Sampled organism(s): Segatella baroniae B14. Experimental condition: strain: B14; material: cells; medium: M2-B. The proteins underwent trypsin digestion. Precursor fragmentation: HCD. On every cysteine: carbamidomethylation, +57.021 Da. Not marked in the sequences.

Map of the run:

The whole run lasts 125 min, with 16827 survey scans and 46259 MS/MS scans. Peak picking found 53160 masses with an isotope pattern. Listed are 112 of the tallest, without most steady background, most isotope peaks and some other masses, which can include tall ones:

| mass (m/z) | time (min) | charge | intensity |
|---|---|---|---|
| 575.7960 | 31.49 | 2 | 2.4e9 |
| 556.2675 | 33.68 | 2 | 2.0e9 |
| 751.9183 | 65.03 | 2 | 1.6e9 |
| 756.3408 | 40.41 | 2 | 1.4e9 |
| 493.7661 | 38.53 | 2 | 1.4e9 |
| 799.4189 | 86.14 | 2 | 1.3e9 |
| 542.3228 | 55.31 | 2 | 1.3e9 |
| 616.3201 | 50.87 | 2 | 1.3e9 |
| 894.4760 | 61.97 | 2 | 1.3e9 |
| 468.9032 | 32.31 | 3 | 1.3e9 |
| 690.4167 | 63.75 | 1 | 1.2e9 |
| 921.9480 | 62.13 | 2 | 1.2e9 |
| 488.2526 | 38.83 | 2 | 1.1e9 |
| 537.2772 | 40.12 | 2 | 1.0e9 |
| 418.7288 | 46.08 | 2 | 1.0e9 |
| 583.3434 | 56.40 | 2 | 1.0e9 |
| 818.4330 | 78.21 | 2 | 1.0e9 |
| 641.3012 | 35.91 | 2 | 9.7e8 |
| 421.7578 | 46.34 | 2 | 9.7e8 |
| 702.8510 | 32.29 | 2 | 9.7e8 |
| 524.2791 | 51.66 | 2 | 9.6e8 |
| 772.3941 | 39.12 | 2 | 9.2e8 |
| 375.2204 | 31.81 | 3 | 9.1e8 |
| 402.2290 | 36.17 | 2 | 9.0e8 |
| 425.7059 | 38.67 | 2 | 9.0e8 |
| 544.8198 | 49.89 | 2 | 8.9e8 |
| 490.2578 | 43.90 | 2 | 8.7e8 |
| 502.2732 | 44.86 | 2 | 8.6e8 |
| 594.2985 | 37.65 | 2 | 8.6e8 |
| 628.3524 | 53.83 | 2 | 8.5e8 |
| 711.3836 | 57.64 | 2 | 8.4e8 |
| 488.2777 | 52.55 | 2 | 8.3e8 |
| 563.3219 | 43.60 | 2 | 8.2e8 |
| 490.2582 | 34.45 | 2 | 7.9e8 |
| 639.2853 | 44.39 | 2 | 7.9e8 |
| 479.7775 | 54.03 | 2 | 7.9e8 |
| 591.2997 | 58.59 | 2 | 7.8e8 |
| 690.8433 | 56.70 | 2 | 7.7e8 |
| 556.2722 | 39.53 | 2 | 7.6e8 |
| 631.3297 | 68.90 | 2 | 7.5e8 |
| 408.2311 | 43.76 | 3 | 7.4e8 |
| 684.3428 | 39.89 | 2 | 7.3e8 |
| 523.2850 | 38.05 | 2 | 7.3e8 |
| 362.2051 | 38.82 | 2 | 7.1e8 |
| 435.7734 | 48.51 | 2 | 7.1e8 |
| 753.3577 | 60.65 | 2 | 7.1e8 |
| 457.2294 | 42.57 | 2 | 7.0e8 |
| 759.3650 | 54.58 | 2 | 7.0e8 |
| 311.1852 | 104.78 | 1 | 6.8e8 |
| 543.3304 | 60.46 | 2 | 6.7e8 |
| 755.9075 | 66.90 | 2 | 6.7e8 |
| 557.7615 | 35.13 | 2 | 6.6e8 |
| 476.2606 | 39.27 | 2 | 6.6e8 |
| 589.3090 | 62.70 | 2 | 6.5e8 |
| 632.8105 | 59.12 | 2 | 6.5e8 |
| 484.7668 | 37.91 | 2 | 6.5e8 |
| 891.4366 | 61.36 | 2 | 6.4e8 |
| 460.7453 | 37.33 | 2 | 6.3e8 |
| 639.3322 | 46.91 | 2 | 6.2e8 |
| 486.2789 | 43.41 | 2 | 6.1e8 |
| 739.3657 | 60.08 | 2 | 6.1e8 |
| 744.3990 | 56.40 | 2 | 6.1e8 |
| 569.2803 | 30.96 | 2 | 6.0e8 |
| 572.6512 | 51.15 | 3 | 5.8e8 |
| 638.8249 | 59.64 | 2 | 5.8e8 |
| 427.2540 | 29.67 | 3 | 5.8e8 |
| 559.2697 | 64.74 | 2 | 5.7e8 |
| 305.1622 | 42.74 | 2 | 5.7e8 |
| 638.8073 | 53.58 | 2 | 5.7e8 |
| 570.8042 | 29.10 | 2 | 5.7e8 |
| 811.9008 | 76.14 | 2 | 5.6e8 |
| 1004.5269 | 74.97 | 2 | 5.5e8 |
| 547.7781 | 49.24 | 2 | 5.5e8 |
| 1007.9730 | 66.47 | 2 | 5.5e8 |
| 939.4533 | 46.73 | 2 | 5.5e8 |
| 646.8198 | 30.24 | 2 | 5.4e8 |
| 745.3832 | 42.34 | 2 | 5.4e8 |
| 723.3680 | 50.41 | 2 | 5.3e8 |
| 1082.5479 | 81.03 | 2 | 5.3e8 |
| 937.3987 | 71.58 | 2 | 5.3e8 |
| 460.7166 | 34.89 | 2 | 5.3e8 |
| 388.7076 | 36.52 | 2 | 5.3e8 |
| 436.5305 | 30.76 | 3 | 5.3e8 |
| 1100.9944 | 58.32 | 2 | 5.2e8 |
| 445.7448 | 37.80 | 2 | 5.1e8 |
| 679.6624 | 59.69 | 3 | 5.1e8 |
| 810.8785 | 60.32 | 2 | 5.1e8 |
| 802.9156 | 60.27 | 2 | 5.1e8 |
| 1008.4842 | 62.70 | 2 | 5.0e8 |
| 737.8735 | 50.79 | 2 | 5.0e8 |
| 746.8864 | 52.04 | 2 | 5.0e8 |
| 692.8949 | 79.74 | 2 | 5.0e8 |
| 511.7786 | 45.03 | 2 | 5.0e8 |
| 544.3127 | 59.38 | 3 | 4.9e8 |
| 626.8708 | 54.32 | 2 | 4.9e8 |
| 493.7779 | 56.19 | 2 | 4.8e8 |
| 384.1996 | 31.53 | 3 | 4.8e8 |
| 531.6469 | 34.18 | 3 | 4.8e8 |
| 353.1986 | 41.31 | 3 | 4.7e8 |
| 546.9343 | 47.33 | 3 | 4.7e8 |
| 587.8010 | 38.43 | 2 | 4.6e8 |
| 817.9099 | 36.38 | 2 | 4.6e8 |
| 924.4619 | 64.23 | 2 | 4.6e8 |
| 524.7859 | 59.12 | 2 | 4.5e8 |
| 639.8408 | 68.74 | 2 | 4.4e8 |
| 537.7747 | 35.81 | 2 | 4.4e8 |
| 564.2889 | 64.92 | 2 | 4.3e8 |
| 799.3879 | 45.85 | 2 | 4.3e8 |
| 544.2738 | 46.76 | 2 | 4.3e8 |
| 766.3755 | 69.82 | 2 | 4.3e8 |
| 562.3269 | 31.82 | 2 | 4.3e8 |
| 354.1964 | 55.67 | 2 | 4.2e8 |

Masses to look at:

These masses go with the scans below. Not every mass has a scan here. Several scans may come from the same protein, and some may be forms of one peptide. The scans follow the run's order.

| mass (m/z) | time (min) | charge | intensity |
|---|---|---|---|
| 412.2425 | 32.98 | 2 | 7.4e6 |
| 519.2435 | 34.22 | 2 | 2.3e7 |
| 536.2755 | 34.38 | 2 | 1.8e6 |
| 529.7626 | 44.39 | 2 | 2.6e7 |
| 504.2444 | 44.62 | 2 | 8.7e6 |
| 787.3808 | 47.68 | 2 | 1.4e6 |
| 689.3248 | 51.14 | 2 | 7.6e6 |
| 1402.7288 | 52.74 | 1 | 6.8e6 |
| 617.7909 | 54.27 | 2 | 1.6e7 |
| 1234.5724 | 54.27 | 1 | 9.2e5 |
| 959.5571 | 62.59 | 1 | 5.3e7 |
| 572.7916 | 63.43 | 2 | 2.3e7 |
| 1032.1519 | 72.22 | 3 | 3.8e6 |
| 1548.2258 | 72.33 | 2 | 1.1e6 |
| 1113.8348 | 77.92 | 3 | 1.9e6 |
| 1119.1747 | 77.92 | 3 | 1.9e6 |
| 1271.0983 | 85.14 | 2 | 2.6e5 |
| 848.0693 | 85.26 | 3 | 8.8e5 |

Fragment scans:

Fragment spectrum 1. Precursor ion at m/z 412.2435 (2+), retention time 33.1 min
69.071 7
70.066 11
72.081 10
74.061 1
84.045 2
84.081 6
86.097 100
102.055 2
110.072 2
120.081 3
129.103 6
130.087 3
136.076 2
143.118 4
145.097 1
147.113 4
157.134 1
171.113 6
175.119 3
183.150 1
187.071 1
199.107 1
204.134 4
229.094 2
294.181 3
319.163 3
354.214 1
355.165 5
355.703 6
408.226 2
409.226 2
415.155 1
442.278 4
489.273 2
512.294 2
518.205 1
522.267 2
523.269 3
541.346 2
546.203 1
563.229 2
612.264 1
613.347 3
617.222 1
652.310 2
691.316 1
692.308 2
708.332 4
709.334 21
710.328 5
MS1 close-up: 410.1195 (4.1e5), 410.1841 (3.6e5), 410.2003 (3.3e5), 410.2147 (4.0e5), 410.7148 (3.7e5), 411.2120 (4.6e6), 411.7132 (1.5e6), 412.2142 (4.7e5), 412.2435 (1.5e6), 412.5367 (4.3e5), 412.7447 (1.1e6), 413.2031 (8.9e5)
Labelled peaks: imm. P (70.07), imm. T (74.06), imm. L/I (86.10), imm. H (110.07), int. PT-CO (171.11), y(1)+ (175.12), a(2)+ (183.15), int. PT (199.11), b(3)-H2O+ (294.18), y(6)++ (355.70), y(4)+ (512.29), y(5)+ (613.35)
Rank 1: LPTSLHR [95%]
Protein: DUF6850 domain-containing protein (PBR_0433, D8DUF3, Segatella baroniae)

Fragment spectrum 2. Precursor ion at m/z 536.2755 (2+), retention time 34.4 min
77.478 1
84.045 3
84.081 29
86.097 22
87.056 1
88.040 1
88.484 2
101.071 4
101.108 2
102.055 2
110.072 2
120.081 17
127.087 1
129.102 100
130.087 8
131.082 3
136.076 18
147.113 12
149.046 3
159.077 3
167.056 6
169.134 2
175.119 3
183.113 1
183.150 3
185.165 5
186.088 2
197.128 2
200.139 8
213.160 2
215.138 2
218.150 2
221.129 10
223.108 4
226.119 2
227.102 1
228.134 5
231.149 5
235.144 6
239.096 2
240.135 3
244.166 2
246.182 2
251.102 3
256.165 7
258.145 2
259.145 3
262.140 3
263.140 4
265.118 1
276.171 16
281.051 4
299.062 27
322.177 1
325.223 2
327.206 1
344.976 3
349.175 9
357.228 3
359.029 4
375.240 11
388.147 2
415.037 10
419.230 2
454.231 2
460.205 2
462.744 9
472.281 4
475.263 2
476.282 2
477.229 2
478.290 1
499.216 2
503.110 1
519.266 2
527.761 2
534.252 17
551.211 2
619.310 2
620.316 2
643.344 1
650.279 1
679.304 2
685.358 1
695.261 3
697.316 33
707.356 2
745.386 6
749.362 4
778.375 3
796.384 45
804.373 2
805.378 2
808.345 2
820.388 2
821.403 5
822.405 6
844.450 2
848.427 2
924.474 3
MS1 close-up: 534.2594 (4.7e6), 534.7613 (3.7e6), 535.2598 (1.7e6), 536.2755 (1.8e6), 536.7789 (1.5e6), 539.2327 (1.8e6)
Labelled peaks: imm. Q-NH3 (84.05), imm. K-NH3 (84.08), imm. D (88.04), imm. Q (101.07), imm. K (101.11), imm. F (120.08), y(1)-H2O+ (129.10), y(1)-NH3+ (130.09), imm. Y (136.08), y(1)+ (147.11), b(2)-NH3+ (259.15), y(2)+ (262.14), b(2)+ (276.17), y(3)+ (349.18), b(3)-H2O+ (357.23), b(3)+ (375.24), int. GQSD (388.15), y(8)-NH3++ (454.23), y(4)-NH3+ (460.21), y(8)++ (462.74), y(4)+ (477.23), precursor-NH3++ (527.76), y(5)+ (534.25), y(6)-H2O+ (679.30), y(6)+ (697.32), y(7)-H2O+ (778.38), y(7)+ (796.38), y(8)+ (924.47)
Rank 1: FKVYGQSDK [99%]
Protein: DUF6850 domain-containing protein (PBR_0433, D8DUF3, Segatella baroniae)

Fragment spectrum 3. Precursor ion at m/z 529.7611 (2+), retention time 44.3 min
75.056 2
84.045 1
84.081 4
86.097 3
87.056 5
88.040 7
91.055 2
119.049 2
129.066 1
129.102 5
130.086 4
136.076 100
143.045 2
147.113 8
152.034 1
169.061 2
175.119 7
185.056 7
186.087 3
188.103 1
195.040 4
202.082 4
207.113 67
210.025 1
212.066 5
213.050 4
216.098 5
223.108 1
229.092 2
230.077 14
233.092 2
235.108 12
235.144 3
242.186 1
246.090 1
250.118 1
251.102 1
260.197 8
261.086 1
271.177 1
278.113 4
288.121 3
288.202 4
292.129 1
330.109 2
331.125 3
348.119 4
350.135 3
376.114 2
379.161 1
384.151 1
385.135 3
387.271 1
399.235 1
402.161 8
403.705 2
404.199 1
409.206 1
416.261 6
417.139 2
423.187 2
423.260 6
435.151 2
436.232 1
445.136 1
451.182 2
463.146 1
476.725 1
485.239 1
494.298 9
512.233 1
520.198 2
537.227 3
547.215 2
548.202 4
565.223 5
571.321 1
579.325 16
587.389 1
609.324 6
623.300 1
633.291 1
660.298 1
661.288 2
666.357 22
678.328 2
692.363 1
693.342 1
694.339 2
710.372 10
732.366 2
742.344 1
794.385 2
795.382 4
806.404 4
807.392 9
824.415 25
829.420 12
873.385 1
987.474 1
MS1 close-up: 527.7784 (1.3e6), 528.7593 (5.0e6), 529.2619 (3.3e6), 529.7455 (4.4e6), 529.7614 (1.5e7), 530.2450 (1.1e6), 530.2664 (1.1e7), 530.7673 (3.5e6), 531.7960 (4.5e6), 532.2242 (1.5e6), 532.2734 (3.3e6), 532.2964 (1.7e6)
Labelled peaks: imm. K-NH3 (84.08), imm. L/I (86.10), imm. N (87.06), imm. D (88.04), y(1)-H2O+ (129.10), y(1)-NH3+ (130.09), imm. Y (136.08), y(1)+ (147.11), int. NT-CO (188.10), a(2)+ (207.11), int. NT (216.10), b(2)+ (235.11), y(2)-H2O+ (242.19), int. YN-CO (250.12), y(2)+ (260.20), int. YN (278.11), int. TDA (288.12), int. NTD (331.13), int. DAY (350.14), int. YNT (379.16), int. NTDA (402.16), y(7)-H2O++ (403.71), y(7)-NH3++ (404.20), y(3)+ (423.26), int. TDAY (451.18), y(8)-H2O++ (485.24), y(4)+ (494.30), a(5)+ (537.23), b(5)-H2O+ (547.22), b(5)-NH3+ (548.20), b(5)+ (565.22), y(5)+ (609.32), y(6)-H2O+ (692.36), y(6)-NH3+ (693.34), y(6)+ (710.37), y(7)-H2O+ (806.40), y(7)-NH3+ (807.39), y(7)+ (824.42), y(8)+ (987.47)
Rank 1: AYNTDAYLK [99%]
Protein: DUF6850 domain-containing protein (PBR_0433, D8DUF3, Segatella baroniae)
Looks chimeric with: DNYSYQLR (2+), giving y(1)+ (175.12), b(2)+ (230.08), y(2)+ (288.20), y(3)+ (416.26), y(4)+ (579.33), y(5)+ (666.36), y(6)+ (829.42)

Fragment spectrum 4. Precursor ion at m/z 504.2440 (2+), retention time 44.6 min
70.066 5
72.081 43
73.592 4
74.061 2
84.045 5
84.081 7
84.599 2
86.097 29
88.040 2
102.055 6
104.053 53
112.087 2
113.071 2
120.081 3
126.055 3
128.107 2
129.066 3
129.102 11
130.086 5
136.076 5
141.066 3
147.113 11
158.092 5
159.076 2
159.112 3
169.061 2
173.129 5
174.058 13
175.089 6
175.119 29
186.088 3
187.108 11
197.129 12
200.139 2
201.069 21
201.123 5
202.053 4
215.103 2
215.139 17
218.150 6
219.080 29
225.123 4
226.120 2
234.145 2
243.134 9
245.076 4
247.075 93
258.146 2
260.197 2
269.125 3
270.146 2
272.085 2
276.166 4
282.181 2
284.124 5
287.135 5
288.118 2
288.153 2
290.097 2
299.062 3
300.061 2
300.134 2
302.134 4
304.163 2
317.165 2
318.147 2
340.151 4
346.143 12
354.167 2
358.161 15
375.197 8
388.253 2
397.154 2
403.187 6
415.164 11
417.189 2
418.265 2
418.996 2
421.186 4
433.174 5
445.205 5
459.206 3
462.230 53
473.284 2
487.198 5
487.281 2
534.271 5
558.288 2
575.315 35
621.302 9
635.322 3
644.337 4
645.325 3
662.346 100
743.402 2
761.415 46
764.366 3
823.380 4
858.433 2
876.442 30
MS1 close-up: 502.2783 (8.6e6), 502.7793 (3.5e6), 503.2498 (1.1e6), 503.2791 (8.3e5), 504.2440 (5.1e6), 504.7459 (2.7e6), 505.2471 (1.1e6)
Labelled peaks: imm. V (72.08), imm. E-H2O (84.05), imm. L/I (86.10), imm. D (88.04), imm. E (102.06), imm. M (104.05), imm. R-NH3 (112.09), int. SA-H2O (141.07), y(1)-NH3+ (158.09), int. SA (159.08), int. VS-CO (159.11), int. SI-CO (173.13), y(1)+ (175.12), int. VS (187.11), int. SI (201.12), int. DV (215.10), a(2)+ (219.08), b(2)+ (247.08), int. SIS-H2O (270.15), int. DVS-H2O (284.12), y(2)-NH3+ (287.14), int. SAE (288.12), int. SIS (288.15), int. DVS (302.13), y(2)+ (304.16), a(3)+ (318.15), b(3)+ (346.14), y(3)+ (375.20), b(4)-H2O+ (415.16), b(4)+ (433.17), y(4)-NH3+ (445.21), y(4)+ (462.23), y(5)-NH3+ (558.29), y(5)+ (575.32), y(6)-H2O+ (644.34), y(6)-NH3+ (645.33), y(6)+ (662.35), y(7)-H2O+ (743.40), y(7)+ (761.42), y(8)-H2O+ (858.43), y(8)+ (876.44)
Rank 1: MDVSISAER [99%]
Protein: DUF6850 domain-containing protein (PBR_0433, D8DUF3, Segatella baroniae)

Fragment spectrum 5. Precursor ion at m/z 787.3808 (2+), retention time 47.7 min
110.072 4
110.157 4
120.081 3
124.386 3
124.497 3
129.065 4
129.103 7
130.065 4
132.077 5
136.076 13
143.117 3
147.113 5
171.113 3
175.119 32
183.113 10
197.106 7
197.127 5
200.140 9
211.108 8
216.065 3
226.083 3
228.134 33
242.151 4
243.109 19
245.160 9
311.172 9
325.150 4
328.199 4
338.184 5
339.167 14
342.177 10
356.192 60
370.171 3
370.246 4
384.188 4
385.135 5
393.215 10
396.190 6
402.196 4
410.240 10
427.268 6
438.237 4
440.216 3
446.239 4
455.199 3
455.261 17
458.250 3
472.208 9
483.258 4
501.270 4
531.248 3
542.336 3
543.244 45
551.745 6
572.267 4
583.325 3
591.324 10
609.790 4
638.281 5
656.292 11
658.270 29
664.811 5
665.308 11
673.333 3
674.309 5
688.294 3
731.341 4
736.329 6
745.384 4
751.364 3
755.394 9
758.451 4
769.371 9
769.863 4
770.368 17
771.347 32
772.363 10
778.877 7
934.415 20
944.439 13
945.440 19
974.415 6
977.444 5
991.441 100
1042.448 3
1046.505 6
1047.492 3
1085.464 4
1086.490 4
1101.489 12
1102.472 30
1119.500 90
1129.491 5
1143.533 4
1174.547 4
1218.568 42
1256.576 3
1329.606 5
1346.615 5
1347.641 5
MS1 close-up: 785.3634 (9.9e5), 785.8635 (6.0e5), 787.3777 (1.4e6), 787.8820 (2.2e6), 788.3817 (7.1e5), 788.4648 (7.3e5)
Labelled peaks: imm. H (110.07), imm. Y (136.08), y(1)+ (175.12), a(2)+ (200.14), b(2)-NH3+ (211.11), b(2)+ (228.13), int. NQ (243.11), a(3)+ (328.20), b(3)-H2O+ (338.18), b(3)-NH3+ (339.17), int. NQV (342.18), b(3)+ (356.19), a(4)+ (427.27), b(4)-NH3+ (438.24), b(4)+ (455.26), y(3)+ (472.21), y(4)+ (543.24), y(9)-NH3++ (551.75), b(5)+ (583.33), y(10)++ (609.79), y(5)+ (658.27), y(11)-H2O++ (664.81), y(11)-NH3++ (665.31), y(7)+ (934.42), y(8)-NH3+ (974.42), y(8)+ (991.44), y(9)-H2O+ (1101.49), y(9)-NH3+ (1102.47), y(9)+ (1119.50), y(10)+ (1218.57), y(11)-NH3+ (1329.61), y(11)+ (1346.62)
Rank 1: LNQVQGYIDACHR [99%]
Protein: DUF6850 domain-containing protein (PBR_0433, D8DUF3, Segatella baroniae)

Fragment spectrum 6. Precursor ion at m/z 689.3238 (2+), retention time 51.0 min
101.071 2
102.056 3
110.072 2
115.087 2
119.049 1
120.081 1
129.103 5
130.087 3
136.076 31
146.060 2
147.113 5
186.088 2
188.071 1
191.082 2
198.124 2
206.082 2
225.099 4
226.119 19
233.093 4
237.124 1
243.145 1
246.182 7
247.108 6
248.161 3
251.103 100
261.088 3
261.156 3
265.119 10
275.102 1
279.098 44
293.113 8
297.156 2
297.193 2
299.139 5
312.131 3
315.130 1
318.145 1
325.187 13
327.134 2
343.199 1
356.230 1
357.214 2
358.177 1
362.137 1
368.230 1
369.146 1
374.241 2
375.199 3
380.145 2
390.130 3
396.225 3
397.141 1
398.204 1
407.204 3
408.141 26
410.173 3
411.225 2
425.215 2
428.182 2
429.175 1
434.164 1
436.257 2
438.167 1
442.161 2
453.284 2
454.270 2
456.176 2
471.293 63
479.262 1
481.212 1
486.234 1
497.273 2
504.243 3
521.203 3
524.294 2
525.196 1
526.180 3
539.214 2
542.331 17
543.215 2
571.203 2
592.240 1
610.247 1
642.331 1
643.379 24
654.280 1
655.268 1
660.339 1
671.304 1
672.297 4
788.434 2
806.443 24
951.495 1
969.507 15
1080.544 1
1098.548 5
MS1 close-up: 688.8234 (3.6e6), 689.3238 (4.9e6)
Labelled peaks: imm. Q (101.07), imm. E (102.06), y(1)-H2O+ (129.10), y(1)-NH3+ (130.09), imm. Y (136.08), y(1)+ (147.11), int. PQ-CO (198.12), int. PQ (226.12), int. YT-CO (237.12), y(2)+ (246.18), int. YT-H2O (247.11), a(2)+ (251.10), b(2)-H2O+ (261.09), int. YT (265.12), int. YE-H2O (275.10), b(2)+ (279.10), int. YE (293.11), int. APQ (297.16), int. YY-CO (299.14), int. PQV (325.19), int. YY (327.13), y(3)-H2O+ (356.23), y(3)-NH3+ (357.21), y(3)+ (374.24), a(3)+ (380.15), b(3)-H2O+ (390.13), int. APQV (396.23), int. TAPQ (398.20), b(3)+ (408.14), int. YYT-H2O (410.17), int. YYT (428.18), int. YEY-H2O (438.17), y(4)-H2O+ (453.28), y(4)-NH3+ (454.27), int. YEY (456.18), y(4)+ (471.29), y(5)+ (542.33), b(4)+ (571.20), y(6)+ (643.38), y(7)-H2O+ (788.43), y(7)+ (806.44), y(8)-H2O+ (951.50), y(8)+ (969.51), y(9)-H2O+ (1080.54), y(9)+ (1098.55)
Rank 1: DYEYYTAPQVK at M+1 [99%]
Protein: DUF6850 domain-containing protein (PBR_0433, D8DUF3, Segatella baroniae)

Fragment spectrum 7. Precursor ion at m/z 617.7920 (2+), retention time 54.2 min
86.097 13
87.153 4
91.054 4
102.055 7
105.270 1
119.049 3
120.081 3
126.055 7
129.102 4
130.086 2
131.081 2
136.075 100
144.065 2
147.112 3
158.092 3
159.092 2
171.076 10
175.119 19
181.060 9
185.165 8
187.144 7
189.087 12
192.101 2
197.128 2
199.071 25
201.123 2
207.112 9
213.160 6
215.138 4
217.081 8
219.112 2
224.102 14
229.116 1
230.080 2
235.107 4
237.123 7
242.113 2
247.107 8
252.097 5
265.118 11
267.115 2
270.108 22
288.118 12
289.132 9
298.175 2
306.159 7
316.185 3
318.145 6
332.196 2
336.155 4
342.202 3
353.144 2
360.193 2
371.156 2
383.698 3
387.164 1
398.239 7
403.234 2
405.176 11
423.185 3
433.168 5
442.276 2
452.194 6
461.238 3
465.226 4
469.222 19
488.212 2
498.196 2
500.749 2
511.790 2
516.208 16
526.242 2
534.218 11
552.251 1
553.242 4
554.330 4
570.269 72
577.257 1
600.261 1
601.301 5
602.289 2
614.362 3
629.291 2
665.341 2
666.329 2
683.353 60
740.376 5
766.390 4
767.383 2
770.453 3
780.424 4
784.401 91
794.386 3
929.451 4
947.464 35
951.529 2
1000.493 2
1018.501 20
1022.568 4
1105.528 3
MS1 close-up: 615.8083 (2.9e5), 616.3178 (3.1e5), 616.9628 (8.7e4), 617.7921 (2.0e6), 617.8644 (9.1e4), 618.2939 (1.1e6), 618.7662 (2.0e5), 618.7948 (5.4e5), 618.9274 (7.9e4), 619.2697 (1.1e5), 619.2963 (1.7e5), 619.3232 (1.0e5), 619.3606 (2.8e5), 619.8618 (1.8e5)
Labelled peaks: imm. L/I (86.10), a(1)+ (102.06), imm. Y (136.08), y(1)-NH3+ (158.09), y(1)+ (175.12), int. TI-CO (187.14), a(2)+ (189.09), int. TI-H2O (197.13), b(2)-H2O+ (199.07), int. AY-CO (207.11), int. TI (215.14), b(2)+ (217.08), int. AY (235.11), int. YT-CO (237.12), int. YT-H2O (247.11), int. YT (265.12), b(3)-H2O+ (270.11), b(3)+ (288.12), y(2)-NH3+ (289.13), int. TIT-H2O (298.18), y(2)+ (306.16), int. TIT (316.19), int. AYT-H2O (318.15), int. AYT (336.16), y(6)-H2O++ (383.70), int. SAYT (423.19), b(4)-H2O+ (433.17), y(3)-NH3+ (452.19), y(7)-H2O++ (465.23), y(3)+ (469.22), y(8)-H2O++ (500.75), b(5)-H2O+ (534.22), y(4)-NH3+ (553.24), y(4)+ (570.27), y(5)-H2O+ (665.34), y(5)-NH3+ (666.33), y(5)+ (683.35), y(6)-H2O+ (766.39), y(6)+ (784.40), y(7)-H2O+ (929.45), y(7)+ (947.46), y(8)-H2O+ (1000.49), y(8)+ (1018.50), y(9)+ (1105.53)
Rank 1: ESAYTITYMR [99%]
Protein: DUF6850 domain-containing protein (PBR_0433, D8DUF3, Segatella baroniae)

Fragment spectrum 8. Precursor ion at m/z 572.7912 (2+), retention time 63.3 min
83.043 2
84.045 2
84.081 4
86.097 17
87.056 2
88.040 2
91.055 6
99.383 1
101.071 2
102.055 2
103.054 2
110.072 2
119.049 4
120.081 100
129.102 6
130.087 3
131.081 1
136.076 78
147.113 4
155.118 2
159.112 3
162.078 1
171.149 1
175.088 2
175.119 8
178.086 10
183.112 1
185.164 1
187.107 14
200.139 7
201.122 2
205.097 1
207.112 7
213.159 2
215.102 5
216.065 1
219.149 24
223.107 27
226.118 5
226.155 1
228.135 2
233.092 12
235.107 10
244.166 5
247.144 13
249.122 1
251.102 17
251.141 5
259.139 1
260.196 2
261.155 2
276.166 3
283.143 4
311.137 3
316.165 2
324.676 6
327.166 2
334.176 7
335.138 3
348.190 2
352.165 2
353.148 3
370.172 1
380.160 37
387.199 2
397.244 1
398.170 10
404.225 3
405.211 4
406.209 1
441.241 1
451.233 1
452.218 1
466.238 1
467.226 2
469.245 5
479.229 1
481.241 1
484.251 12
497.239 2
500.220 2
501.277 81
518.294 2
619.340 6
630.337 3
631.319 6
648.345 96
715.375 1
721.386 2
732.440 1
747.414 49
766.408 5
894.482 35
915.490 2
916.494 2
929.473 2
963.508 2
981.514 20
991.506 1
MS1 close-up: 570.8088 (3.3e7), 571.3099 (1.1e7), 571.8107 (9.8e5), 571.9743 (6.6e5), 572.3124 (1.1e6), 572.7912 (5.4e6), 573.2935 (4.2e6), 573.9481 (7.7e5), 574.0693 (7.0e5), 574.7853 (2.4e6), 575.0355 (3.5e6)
Labelled peaks: imm. Q-NH3 (84.05), imm. Q (101.07), imm. F (120.08), imm. Y (136.08), y(1)+ (175.12), int. SF-CO (207.11), int. FV-CO (219.15), a(2)+ (223.11), int. PQ (226.12), b(2)-H2O+ (233.09), int. SF (235.11), int. FV (247.14), b(2)+ (251.10), y(4)++ (251.14), y(2)-NH3+ (259.14), y(2)+ (276.17), y(5)-NH3++ (316.17), y(5)++ (324.68), int. PQT (327.17), int. SFV (334.18), a(3)+ (370.17), b(3)-H2O+ (380.16), y(3)-NH3+ (387.20), b(3)+ (398.17), y(3)+ (404.23), a(4)+ (469.25), b(4)-H2O+ (479.23), int. SFVF (481.24), y(4)-NH3+ (484.25), b(4)+ (497.24), y(4)+ (501.28), y(5)-H2O+ (630.34), y(5)-NH3+ (631.32), y(5)+ (648.35), y(6)+ (747.41), y(7)+ (894.48), y(8)-H2O+ (963.51), y(8)+ (981.51)
Rank 1: YSFVFPQTR [99%]
Protein: DUF6850 domain-containing protein (PBR_0433, D8DUF3, Segatella baroniae)

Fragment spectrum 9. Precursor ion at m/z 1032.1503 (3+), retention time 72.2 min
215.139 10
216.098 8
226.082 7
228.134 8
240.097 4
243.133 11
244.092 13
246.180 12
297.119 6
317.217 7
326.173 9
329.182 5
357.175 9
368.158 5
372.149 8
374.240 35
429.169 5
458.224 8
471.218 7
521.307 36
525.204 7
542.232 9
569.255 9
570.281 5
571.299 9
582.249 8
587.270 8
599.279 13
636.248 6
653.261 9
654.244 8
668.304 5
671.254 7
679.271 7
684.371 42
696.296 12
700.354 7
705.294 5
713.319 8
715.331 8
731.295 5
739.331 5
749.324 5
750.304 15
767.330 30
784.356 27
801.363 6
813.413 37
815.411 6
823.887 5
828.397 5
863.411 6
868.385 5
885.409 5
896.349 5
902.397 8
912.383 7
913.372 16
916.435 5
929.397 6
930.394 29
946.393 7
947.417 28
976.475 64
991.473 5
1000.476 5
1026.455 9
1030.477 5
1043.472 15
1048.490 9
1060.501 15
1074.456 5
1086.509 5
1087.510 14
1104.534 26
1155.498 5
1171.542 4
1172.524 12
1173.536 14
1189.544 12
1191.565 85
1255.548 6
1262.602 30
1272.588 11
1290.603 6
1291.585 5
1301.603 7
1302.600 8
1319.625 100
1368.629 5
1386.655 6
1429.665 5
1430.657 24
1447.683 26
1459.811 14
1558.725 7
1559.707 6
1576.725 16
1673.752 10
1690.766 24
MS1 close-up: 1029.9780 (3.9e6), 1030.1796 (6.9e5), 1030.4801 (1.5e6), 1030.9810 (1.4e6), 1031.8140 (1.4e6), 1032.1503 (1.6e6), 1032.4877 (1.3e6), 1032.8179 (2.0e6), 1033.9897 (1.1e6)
Labelled peaks: a(2)+ (215.14), int. SQ (216.10), int. EN-H2O (226.08), int. LN (228.13), b(2)+ (243.13), int. EN (244.09), y(2)+ (246.18), y(3)+ (317.22), a(3)+ (329.18), b(3)+ (357.18), int. YFG (368.16), int. NEQ (372.15), y(4)+ (374.24), int. NEQG (429.17), int. ETLN (458.22), b(4)+ (471.22), y(5)+ (521.31), b(5)-NH3+ (582.25), b(5)+ (599.28), y(6)+ (684.37), b(6)-NH3+ (696.30), b(6)+ (713.32), b(7)-NH3+ (767.33), b(7)+ (784.36), y(7)+ (813.41), b(8)-NH3+ (930.39), b(8)+ (947.42), y(8)+ (976.48), b(9)-NH3+ (1043.47), b(9)+ (1060.50), y(9)-NH3+ (1087.51), y(9)+ (1104.53), b(10)-H2O+ (1171.54), b(10)-NH3+ (1172.52), b(10)-NH3+ M+1 (1173.54), b(10)+ (1189.54), y(10)+ (1191.57), y(11)+ (1262.60), b(11)-H2O+ (1272.59), b(11)+ (1290.60), y(12)-H2O+ (1301.60), y(12)-NH3+ (1302.60), y(12)+ (1319.63), b(12)-NH3+ (1386.66), y(13)-H2O+ (1429.67), y(13)-NH3+ (1430.66), y(13)+ (1447.68), y(14)-H2O+ (1558.73), y(14)-NH3+ (1559.71), y(14)+ (1576.73), y(15)-NH3+ (1673.75), y(15)+ (1690.77)
Rank 1: LENNQNAYLETLNEQGASQYEYFGAVK at M+1 [99%]
Protein: DUF6850 domain-containing protein (PBR_0433, D8DUF3, Segatella baroniae)

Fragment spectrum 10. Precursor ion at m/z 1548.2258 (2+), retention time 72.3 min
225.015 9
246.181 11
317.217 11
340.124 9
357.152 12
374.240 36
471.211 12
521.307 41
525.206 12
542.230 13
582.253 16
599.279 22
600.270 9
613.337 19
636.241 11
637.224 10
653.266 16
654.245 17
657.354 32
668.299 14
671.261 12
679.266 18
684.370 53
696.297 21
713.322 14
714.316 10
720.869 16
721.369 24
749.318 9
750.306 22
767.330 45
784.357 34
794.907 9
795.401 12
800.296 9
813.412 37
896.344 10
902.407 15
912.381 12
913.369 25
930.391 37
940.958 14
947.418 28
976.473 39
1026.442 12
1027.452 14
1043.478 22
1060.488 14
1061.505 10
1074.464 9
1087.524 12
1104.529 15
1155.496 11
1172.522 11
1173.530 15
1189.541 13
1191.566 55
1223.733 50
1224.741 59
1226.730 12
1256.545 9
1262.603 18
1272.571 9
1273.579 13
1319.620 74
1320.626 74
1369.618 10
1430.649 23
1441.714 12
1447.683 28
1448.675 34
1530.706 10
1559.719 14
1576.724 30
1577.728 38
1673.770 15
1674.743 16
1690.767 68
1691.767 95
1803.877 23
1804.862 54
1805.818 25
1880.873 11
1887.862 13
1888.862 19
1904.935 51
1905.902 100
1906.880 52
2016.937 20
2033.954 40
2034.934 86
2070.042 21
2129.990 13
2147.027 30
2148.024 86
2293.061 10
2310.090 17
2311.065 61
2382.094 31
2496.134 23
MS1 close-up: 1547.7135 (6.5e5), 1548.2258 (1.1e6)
Labelled peaks: y(2)+ (246.18), y(3)+ (317.22), int. NNQ (357.15), y(4)+ (374.24), b(4)+ (471.21), y(5)+ (521.31), b(5)-NH3+ (582.25), b(5)+ (599.28), y(6)+ (684.37), b(6)-NH3+ (696.30), b(6)+ (713.32), b(7)-NH3+ (767.33), b(7)+ (784.36), y(7)-H2O+ (795.40), y(7)+ (813.41), b(8)-NH3+ (930.39), b(8)+ (947.42), y(8)+ (976.47), b(9)-NH3+ (1043.48), b(9)+ (1060.49), y(9)-NH3+ (1087.52), y(9)+ (1104.53), b(10)-NH3+ (1172.52), b(10)-NH3+ M+1 (1173.53), b(10)+ (1189.54), y(10)+ (1191.57), y(11)+ (1262.60), b(11)-H2O+ (1272.57), b(11)-NH3+ (1273.58), y(12)+ (1319.62), y(12)+ M+1 (1320.63), y(24)++ (1369.62), y(13)-NH3+ (1430.65), y(13)+ (1447.68), y(13)+ M+1 (1448.68), y(14)-NH3+ (1559.72), y(14)+ (1576.72), y(14)+ M+1 (1577.73), y(15)-NH3+ (1674.74), y(15)+ (1691.77), y(16)+ (1804.86), y(17)-H2O+ (1887.86), y(17)-NH3+ (1888.86), y(17)+ (1905.90), y(18)-H2O+ (2016.94), y(18)+ (2034.93), y(19)-H2O+ (2129.99), y(19)+ (2148.02), y(20)-H2O+ (2293.06), y(20)+ (2311.07), y(21)+ (2382.09), y(22)+ (2496.13)
Rank 1: LENNQNAYLETLN[Deamidated]EQGASQYEYFGAVK at M+1 [80%]; or LENNQNAYLETLNEQGASQYEYFGAVK at M+2 [5%]
Protein: DUF6850 domain-containing protein (PBR_0433, D8DUF3, Segatella baroniae)

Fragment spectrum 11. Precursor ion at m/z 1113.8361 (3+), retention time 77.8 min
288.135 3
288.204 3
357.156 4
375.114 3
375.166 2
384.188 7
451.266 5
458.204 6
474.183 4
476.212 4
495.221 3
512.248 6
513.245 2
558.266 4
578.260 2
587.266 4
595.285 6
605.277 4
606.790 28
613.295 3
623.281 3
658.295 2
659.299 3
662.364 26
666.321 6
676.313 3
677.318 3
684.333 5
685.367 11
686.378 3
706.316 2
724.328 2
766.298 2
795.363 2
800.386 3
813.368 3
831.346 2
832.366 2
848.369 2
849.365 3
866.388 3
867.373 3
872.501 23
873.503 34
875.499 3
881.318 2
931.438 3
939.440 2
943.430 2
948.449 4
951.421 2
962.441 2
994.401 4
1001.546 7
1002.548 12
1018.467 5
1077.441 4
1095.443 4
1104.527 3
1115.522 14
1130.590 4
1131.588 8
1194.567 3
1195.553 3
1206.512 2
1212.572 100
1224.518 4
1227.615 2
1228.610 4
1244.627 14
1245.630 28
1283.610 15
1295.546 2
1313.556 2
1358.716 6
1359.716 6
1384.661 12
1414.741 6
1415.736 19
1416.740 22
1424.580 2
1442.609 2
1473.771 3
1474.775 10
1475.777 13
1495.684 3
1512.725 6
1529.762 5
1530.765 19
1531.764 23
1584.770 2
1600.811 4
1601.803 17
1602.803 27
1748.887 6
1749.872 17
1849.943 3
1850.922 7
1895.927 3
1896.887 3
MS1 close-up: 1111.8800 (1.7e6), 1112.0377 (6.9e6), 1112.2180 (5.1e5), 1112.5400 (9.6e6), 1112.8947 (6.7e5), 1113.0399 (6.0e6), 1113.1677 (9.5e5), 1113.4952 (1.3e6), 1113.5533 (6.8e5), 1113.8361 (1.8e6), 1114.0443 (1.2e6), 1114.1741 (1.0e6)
Labelled peaks: b(4)+ (375.11), int. PSAQ (384.19), y(3)+ (451.27), b(5)+ (474.18), int. PSAQQ (512.25), y(9)++ (558.27), y(10)++ (606.79), int. PSAQQT (613.30), y(5)+ (685.37), b(7)+ (766.30), y(6)+ (800.39), b(8)+ (881.32), y(7)+ (931.44), y(17)-H2O++ (939.44), y(17)++ (948.45), b(9)+ (994.40), y(8)+ (1018.47), b(10)-H2O+ (1077.44), b(10)+ (1095.44), y(9)+ (1115.52), y(10)-H2O+ (1194.57), y(10)-NH3+ (1195.55), y(10)+ (1212.57), b(11)-H2O+ (1224.52), y(11)+ (1283.61), b(12)-H2O+ (1295.55), b(12)+ (1313.56), y(12)+ (1384.66), b(13)-H2O+ (1424.58), b(13)+ (1442.61), y(13)-NH3+ (1495.68), y(13)+ (1512.73)
Rank 1: GSDDVYEDLTFAEPSAQQTAPPSMDAYLYR at M+2 [99%]
Protein: DUF6850 domain-containing protein (PBR_0433, D8DUF3, Segatella baroniae)

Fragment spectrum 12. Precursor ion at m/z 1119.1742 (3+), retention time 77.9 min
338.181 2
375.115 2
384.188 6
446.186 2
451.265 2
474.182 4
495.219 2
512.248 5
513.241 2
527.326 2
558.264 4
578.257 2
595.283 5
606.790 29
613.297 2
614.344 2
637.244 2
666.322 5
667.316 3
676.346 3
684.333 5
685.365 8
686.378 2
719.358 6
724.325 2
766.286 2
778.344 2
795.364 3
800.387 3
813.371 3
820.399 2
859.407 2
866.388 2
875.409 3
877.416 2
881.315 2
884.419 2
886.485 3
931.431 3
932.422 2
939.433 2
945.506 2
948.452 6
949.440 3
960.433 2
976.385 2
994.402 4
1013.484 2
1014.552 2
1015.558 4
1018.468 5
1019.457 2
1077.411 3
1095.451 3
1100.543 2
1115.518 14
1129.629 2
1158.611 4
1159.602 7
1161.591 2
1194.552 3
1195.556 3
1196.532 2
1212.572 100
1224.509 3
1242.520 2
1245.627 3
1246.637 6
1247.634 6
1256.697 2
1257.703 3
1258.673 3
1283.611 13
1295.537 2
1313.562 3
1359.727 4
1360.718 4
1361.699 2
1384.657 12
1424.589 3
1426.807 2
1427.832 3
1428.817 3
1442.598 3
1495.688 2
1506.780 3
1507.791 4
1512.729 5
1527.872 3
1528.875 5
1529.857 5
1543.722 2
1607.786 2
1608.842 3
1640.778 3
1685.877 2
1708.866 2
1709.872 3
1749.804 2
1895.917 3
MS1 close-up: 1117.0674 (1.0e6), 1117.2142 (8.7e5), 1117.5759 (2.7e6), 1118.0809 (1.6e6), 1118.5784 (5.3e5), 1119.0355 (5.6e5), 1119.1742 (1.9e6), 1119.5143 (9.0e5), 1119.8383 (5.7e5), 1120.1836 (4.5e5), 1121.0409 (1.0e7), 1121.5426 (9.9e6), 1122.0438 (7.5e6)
Labelled peaks: y(2)+ (338.18), b(4)+ (375.12), a(5)+ (446.19), y(3)+ (451.27), b(5)+ (474.18), y(9)++ (558.26), y(10)++ (606.79), b(6)+ (637.24), y(5)+ (685.37), b(7)+ (766.29), y(6)+ (800.39), b(8)+ (881.32), y(7)+ (931.43), b(9)-H2O+ (976.39), b(9)+ (994.40), y(8)+ (1018.47), b(10)+ (1095.45), y(9)+ (1115.52), y(10)-H2O+ (1194.55), y(10)-NH3+ (1195.56), y(10)+ (1212.57), b(11)-H2O+ (1224.51), b(11)+ (1242.52), y(11)+ (1283.61), b(12)-H2O+ (1295.54), b(12)+ (1313.56), y(12)+ (1384.66), b(13)-H2O+ (1424.59), b(13)+ (1442.60), y(13)-NH3+ (1495.69), y(13)+ (1512.73), y(14)+ (1640.78)
Rank 1: GSDDVYEDLTFAEP[Oxidation]SAQQTAPPSMDAYLYR at M+2 [90%]
Protein: DUF6850 domain-containing protein (PBR_0433, D8DUF3, Segatella baroniae)

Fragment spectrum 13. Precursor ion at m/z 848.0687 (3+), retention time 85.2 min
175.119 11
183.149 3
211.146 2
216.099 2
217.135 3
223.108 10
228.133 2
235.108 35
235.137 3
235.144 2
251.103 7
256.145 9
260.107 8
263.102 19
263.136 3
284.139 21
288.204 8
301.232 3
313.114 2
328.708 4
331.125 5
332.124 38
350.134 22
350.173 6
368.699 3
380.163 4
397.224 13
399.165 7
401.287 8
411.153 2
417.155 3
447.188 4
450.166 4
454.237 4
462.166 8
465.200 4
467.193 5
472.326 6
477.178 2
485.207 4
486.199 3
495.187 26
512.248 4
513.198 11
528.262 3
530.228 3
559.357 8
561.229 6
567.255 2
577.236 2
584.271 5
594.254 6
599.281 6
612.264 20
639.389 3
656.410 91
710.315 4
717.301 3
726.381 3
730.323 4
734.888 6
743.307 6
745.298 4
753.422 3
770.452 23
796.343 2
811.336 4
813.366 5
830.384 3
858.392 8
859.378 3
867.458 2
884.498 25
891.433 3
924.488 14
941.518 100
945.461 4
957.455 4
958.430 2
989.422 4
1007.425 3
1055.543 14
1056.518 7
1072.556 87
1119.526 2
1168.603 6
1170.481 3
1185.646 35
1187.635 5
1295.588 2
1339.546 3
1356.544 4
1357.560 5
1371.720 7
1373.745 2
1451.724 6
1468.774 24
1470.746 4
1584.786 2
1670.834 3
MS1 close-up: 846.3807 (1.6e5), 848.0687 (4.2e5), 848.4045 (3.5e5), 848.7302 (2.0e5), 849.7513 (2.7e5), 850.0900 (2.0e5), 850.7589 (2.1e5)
Labelled peaks: y(1)+ (175.12), int. QS (216.10), int. SY-CO (223.11), a(2)+ (235.11), int. SY (251.10), int. PW-CO (256.15), int. MQ (260.11), b(2)+ (263.10), int. PW (284.14), y(2)+ (288.20), int. QSD-H2O (313.11), y(6)++ (328.71), int. QSD (331.13), b(3)-H2O+ (332.12), b(3)+ (350.13), int. SYV (350.17), int. PWL (397.22), int. DPW (399.17), y(3)+ (401.29), int. MGNN (417.16), int. MQSD (462.17), y(4)+ (472.33), int. SDPW (486.20), b(4)-H2O+ (495.19), int. DPWL (512.25), b(4)+ (513.20), int. PWLM (528.26), y(5)+ (559.36), a(5)+ (584.27), b(5)-H2O+ (594.25), b(5)+ (612.26), y(6)-NH3+ (639.39), y(6)+ (656.41), y(13)-NH3++ (726.38), y(13)++ (734.89), b(6)+ (743.31), y(7)-NH3+ (753.42), y(7)+ (770.45), y(8)+ (884.50), y(16)-NH3++ (891.43), y(9)-NH3+ (924.49), y(9)+ (941.52), y(10)+ (1072.56), b(10)+ (1170.48), y(11)+ (1185.65), y(12)+ (1371.72), y(13)+ (1468.77), y(15)+ (1670.83)
Rank 1: DFSYVMQSDPWLMGNNPSALIR at M+1 [99%]
Protein: DUF6850 domain-containing protein (PBR_0433, D8DUF3, Segatella baroniae)

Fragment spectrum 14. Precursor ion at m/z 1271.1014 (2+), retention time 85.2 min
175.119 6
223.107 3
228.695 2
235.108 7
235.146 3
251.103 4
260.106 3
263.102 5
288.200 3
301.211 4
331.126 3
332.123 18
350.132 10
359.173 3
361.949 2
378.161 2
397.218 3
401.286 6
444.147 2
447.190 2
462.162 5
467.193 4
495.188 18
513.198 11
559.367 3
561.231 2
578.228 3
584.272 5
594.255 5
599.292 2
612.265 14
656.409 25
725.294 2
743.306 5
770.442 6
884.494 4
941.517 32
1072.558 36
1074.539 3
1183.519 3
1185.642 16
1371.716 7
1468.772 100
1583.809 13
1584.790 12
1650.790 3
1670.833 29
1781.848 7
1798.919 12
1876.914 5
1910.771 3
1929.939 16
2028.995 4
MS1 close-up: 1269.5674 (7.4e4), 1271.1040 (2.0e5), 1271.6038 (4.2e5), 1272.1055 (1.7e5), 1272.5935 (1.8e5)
Labelled peaks: y(1)+ (175.12), int. SY-CO (223.11), a(2)+ (235.11), int. SY (251.10), int. MQ (260.11), b(2)+ (263.10), y(2)+ (288.20), int. QSD (331.13), b(3)-H2O+ (332.12), b(3)+ (350.13), int. VMQ (359.17), y(3)+ (401.29), int. MQSD (462.16), b(4)-H2O+ (495.19), b(4)+ (513.20), a(5)+ (584.27), b(5)-H2O+ (594.26), b(5)+ (612.27), y(6)+ (656.41), b(6)-H2O+ (725.29), b(6)+ (743.31), y(7)+ (770.44), y(8)+ (884.49), y(9)+ (941.52), y(10)+ (1072.56), y(11)+ (1185.64), y(12)+ (1371.72), y(13)+ (1468.77), y(14)+ (1583.81), y(15)+ (1670.83), y(16)-NH3+ (1781.85), y(17)+ (1929.94), y(18)+ (2029.00)
Rank 1: DFSYVMQSDPWLMGNNPSALIR [99%]
Protein: DUF6850 domain-containing protein (PBR_0433, D8DUF3, Segatella baroniae)

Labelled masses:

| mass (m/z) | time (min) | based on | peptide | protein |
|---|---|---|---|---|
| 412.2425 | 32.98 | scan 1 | LPTSLHR | DUF6850 domain-containing protein (D8DUF3) |
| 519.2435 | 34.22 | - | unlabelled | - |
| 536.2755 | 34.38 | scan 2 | FKVYGQSDK | DUF6850 domain-containing protein (D8DUF3) |
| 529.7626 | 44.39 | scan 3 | AYNTDAYLK | DUF6850 domain-containing protein (D8DUF3) |
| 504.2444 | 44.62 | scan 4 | MDVSISAER | DUF6850 domain-containing protein (D8DUF3) |
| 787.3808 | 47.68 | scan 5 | LNQVQGYIDACHR | DUF6850 domain-containing protein (D8DUF3) |
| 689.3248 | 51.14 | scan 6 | DYEYYTAPQVK at M+1 | DUF6850 domain-containing protein (D8DUF3) |
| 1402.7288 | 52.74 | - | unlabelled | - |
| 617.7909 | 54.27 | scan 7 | ESAYTITYMR | DUF6850 domain-containing protein (D8DUF3) |
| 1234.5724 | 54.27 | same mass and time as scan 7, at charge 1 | ESAYTITYMR | DUF6850 domain-containing protein (D8DUF3) |
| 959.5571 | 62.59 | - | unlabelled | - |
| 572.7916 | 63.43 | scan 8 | YSFVFPQTR | DUF6850 domain-containing protein (D8DUF3) |
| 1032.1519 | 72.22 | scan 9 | LENNQNAYLETLNEQGASQYEYFGAVK at M+1 | DUF6850 domain-containing protein (D8DUF3) |
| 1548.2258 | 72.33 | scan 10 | LENNQNAYLETLN[Deamidated]EQGASQYEYFGAVK at M+1 (uncertain) | DUF6850 domain-containing protein (D8DUF3) |
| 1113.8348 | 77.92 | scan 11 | GSDDVYEDLTFAEPSAQQTAPPSMDAYLYR at M+2 | DUF6850 domain-containing protein (D8DUF3) |
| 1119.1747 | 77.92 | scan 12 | GSDDVYEDLTFAEP[Oxidation]SAQQTAPPSMDAYLYR at M+2 | DUF6850 domain-containing protein (D8DUF3) |
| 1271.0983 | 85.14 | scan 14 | DFSYVMQSDPWLMGNNPSALIR | DUF6850 domain-containing protein (D8DUF3) |
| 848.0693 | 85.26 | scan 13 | DFSYVMQSDPWLMGNNPSALIR at M+1 | DUF6850 domain-containing protein (D8DUF3) |

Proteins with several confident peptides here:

- Scans 1, 2, 3, 4, 5, 6, 7, 8, 9, 10, 11, 12, 13 and 14: 11 peptides of DUF6850 domain-containing protein (PBR_0433, D8DUF3, Segatella baroniae). These scans cover residues 21-42, 207-215, 284-293, 309-351, 403-415, 434-474, 481-489 and 503-511 of its 526 residues.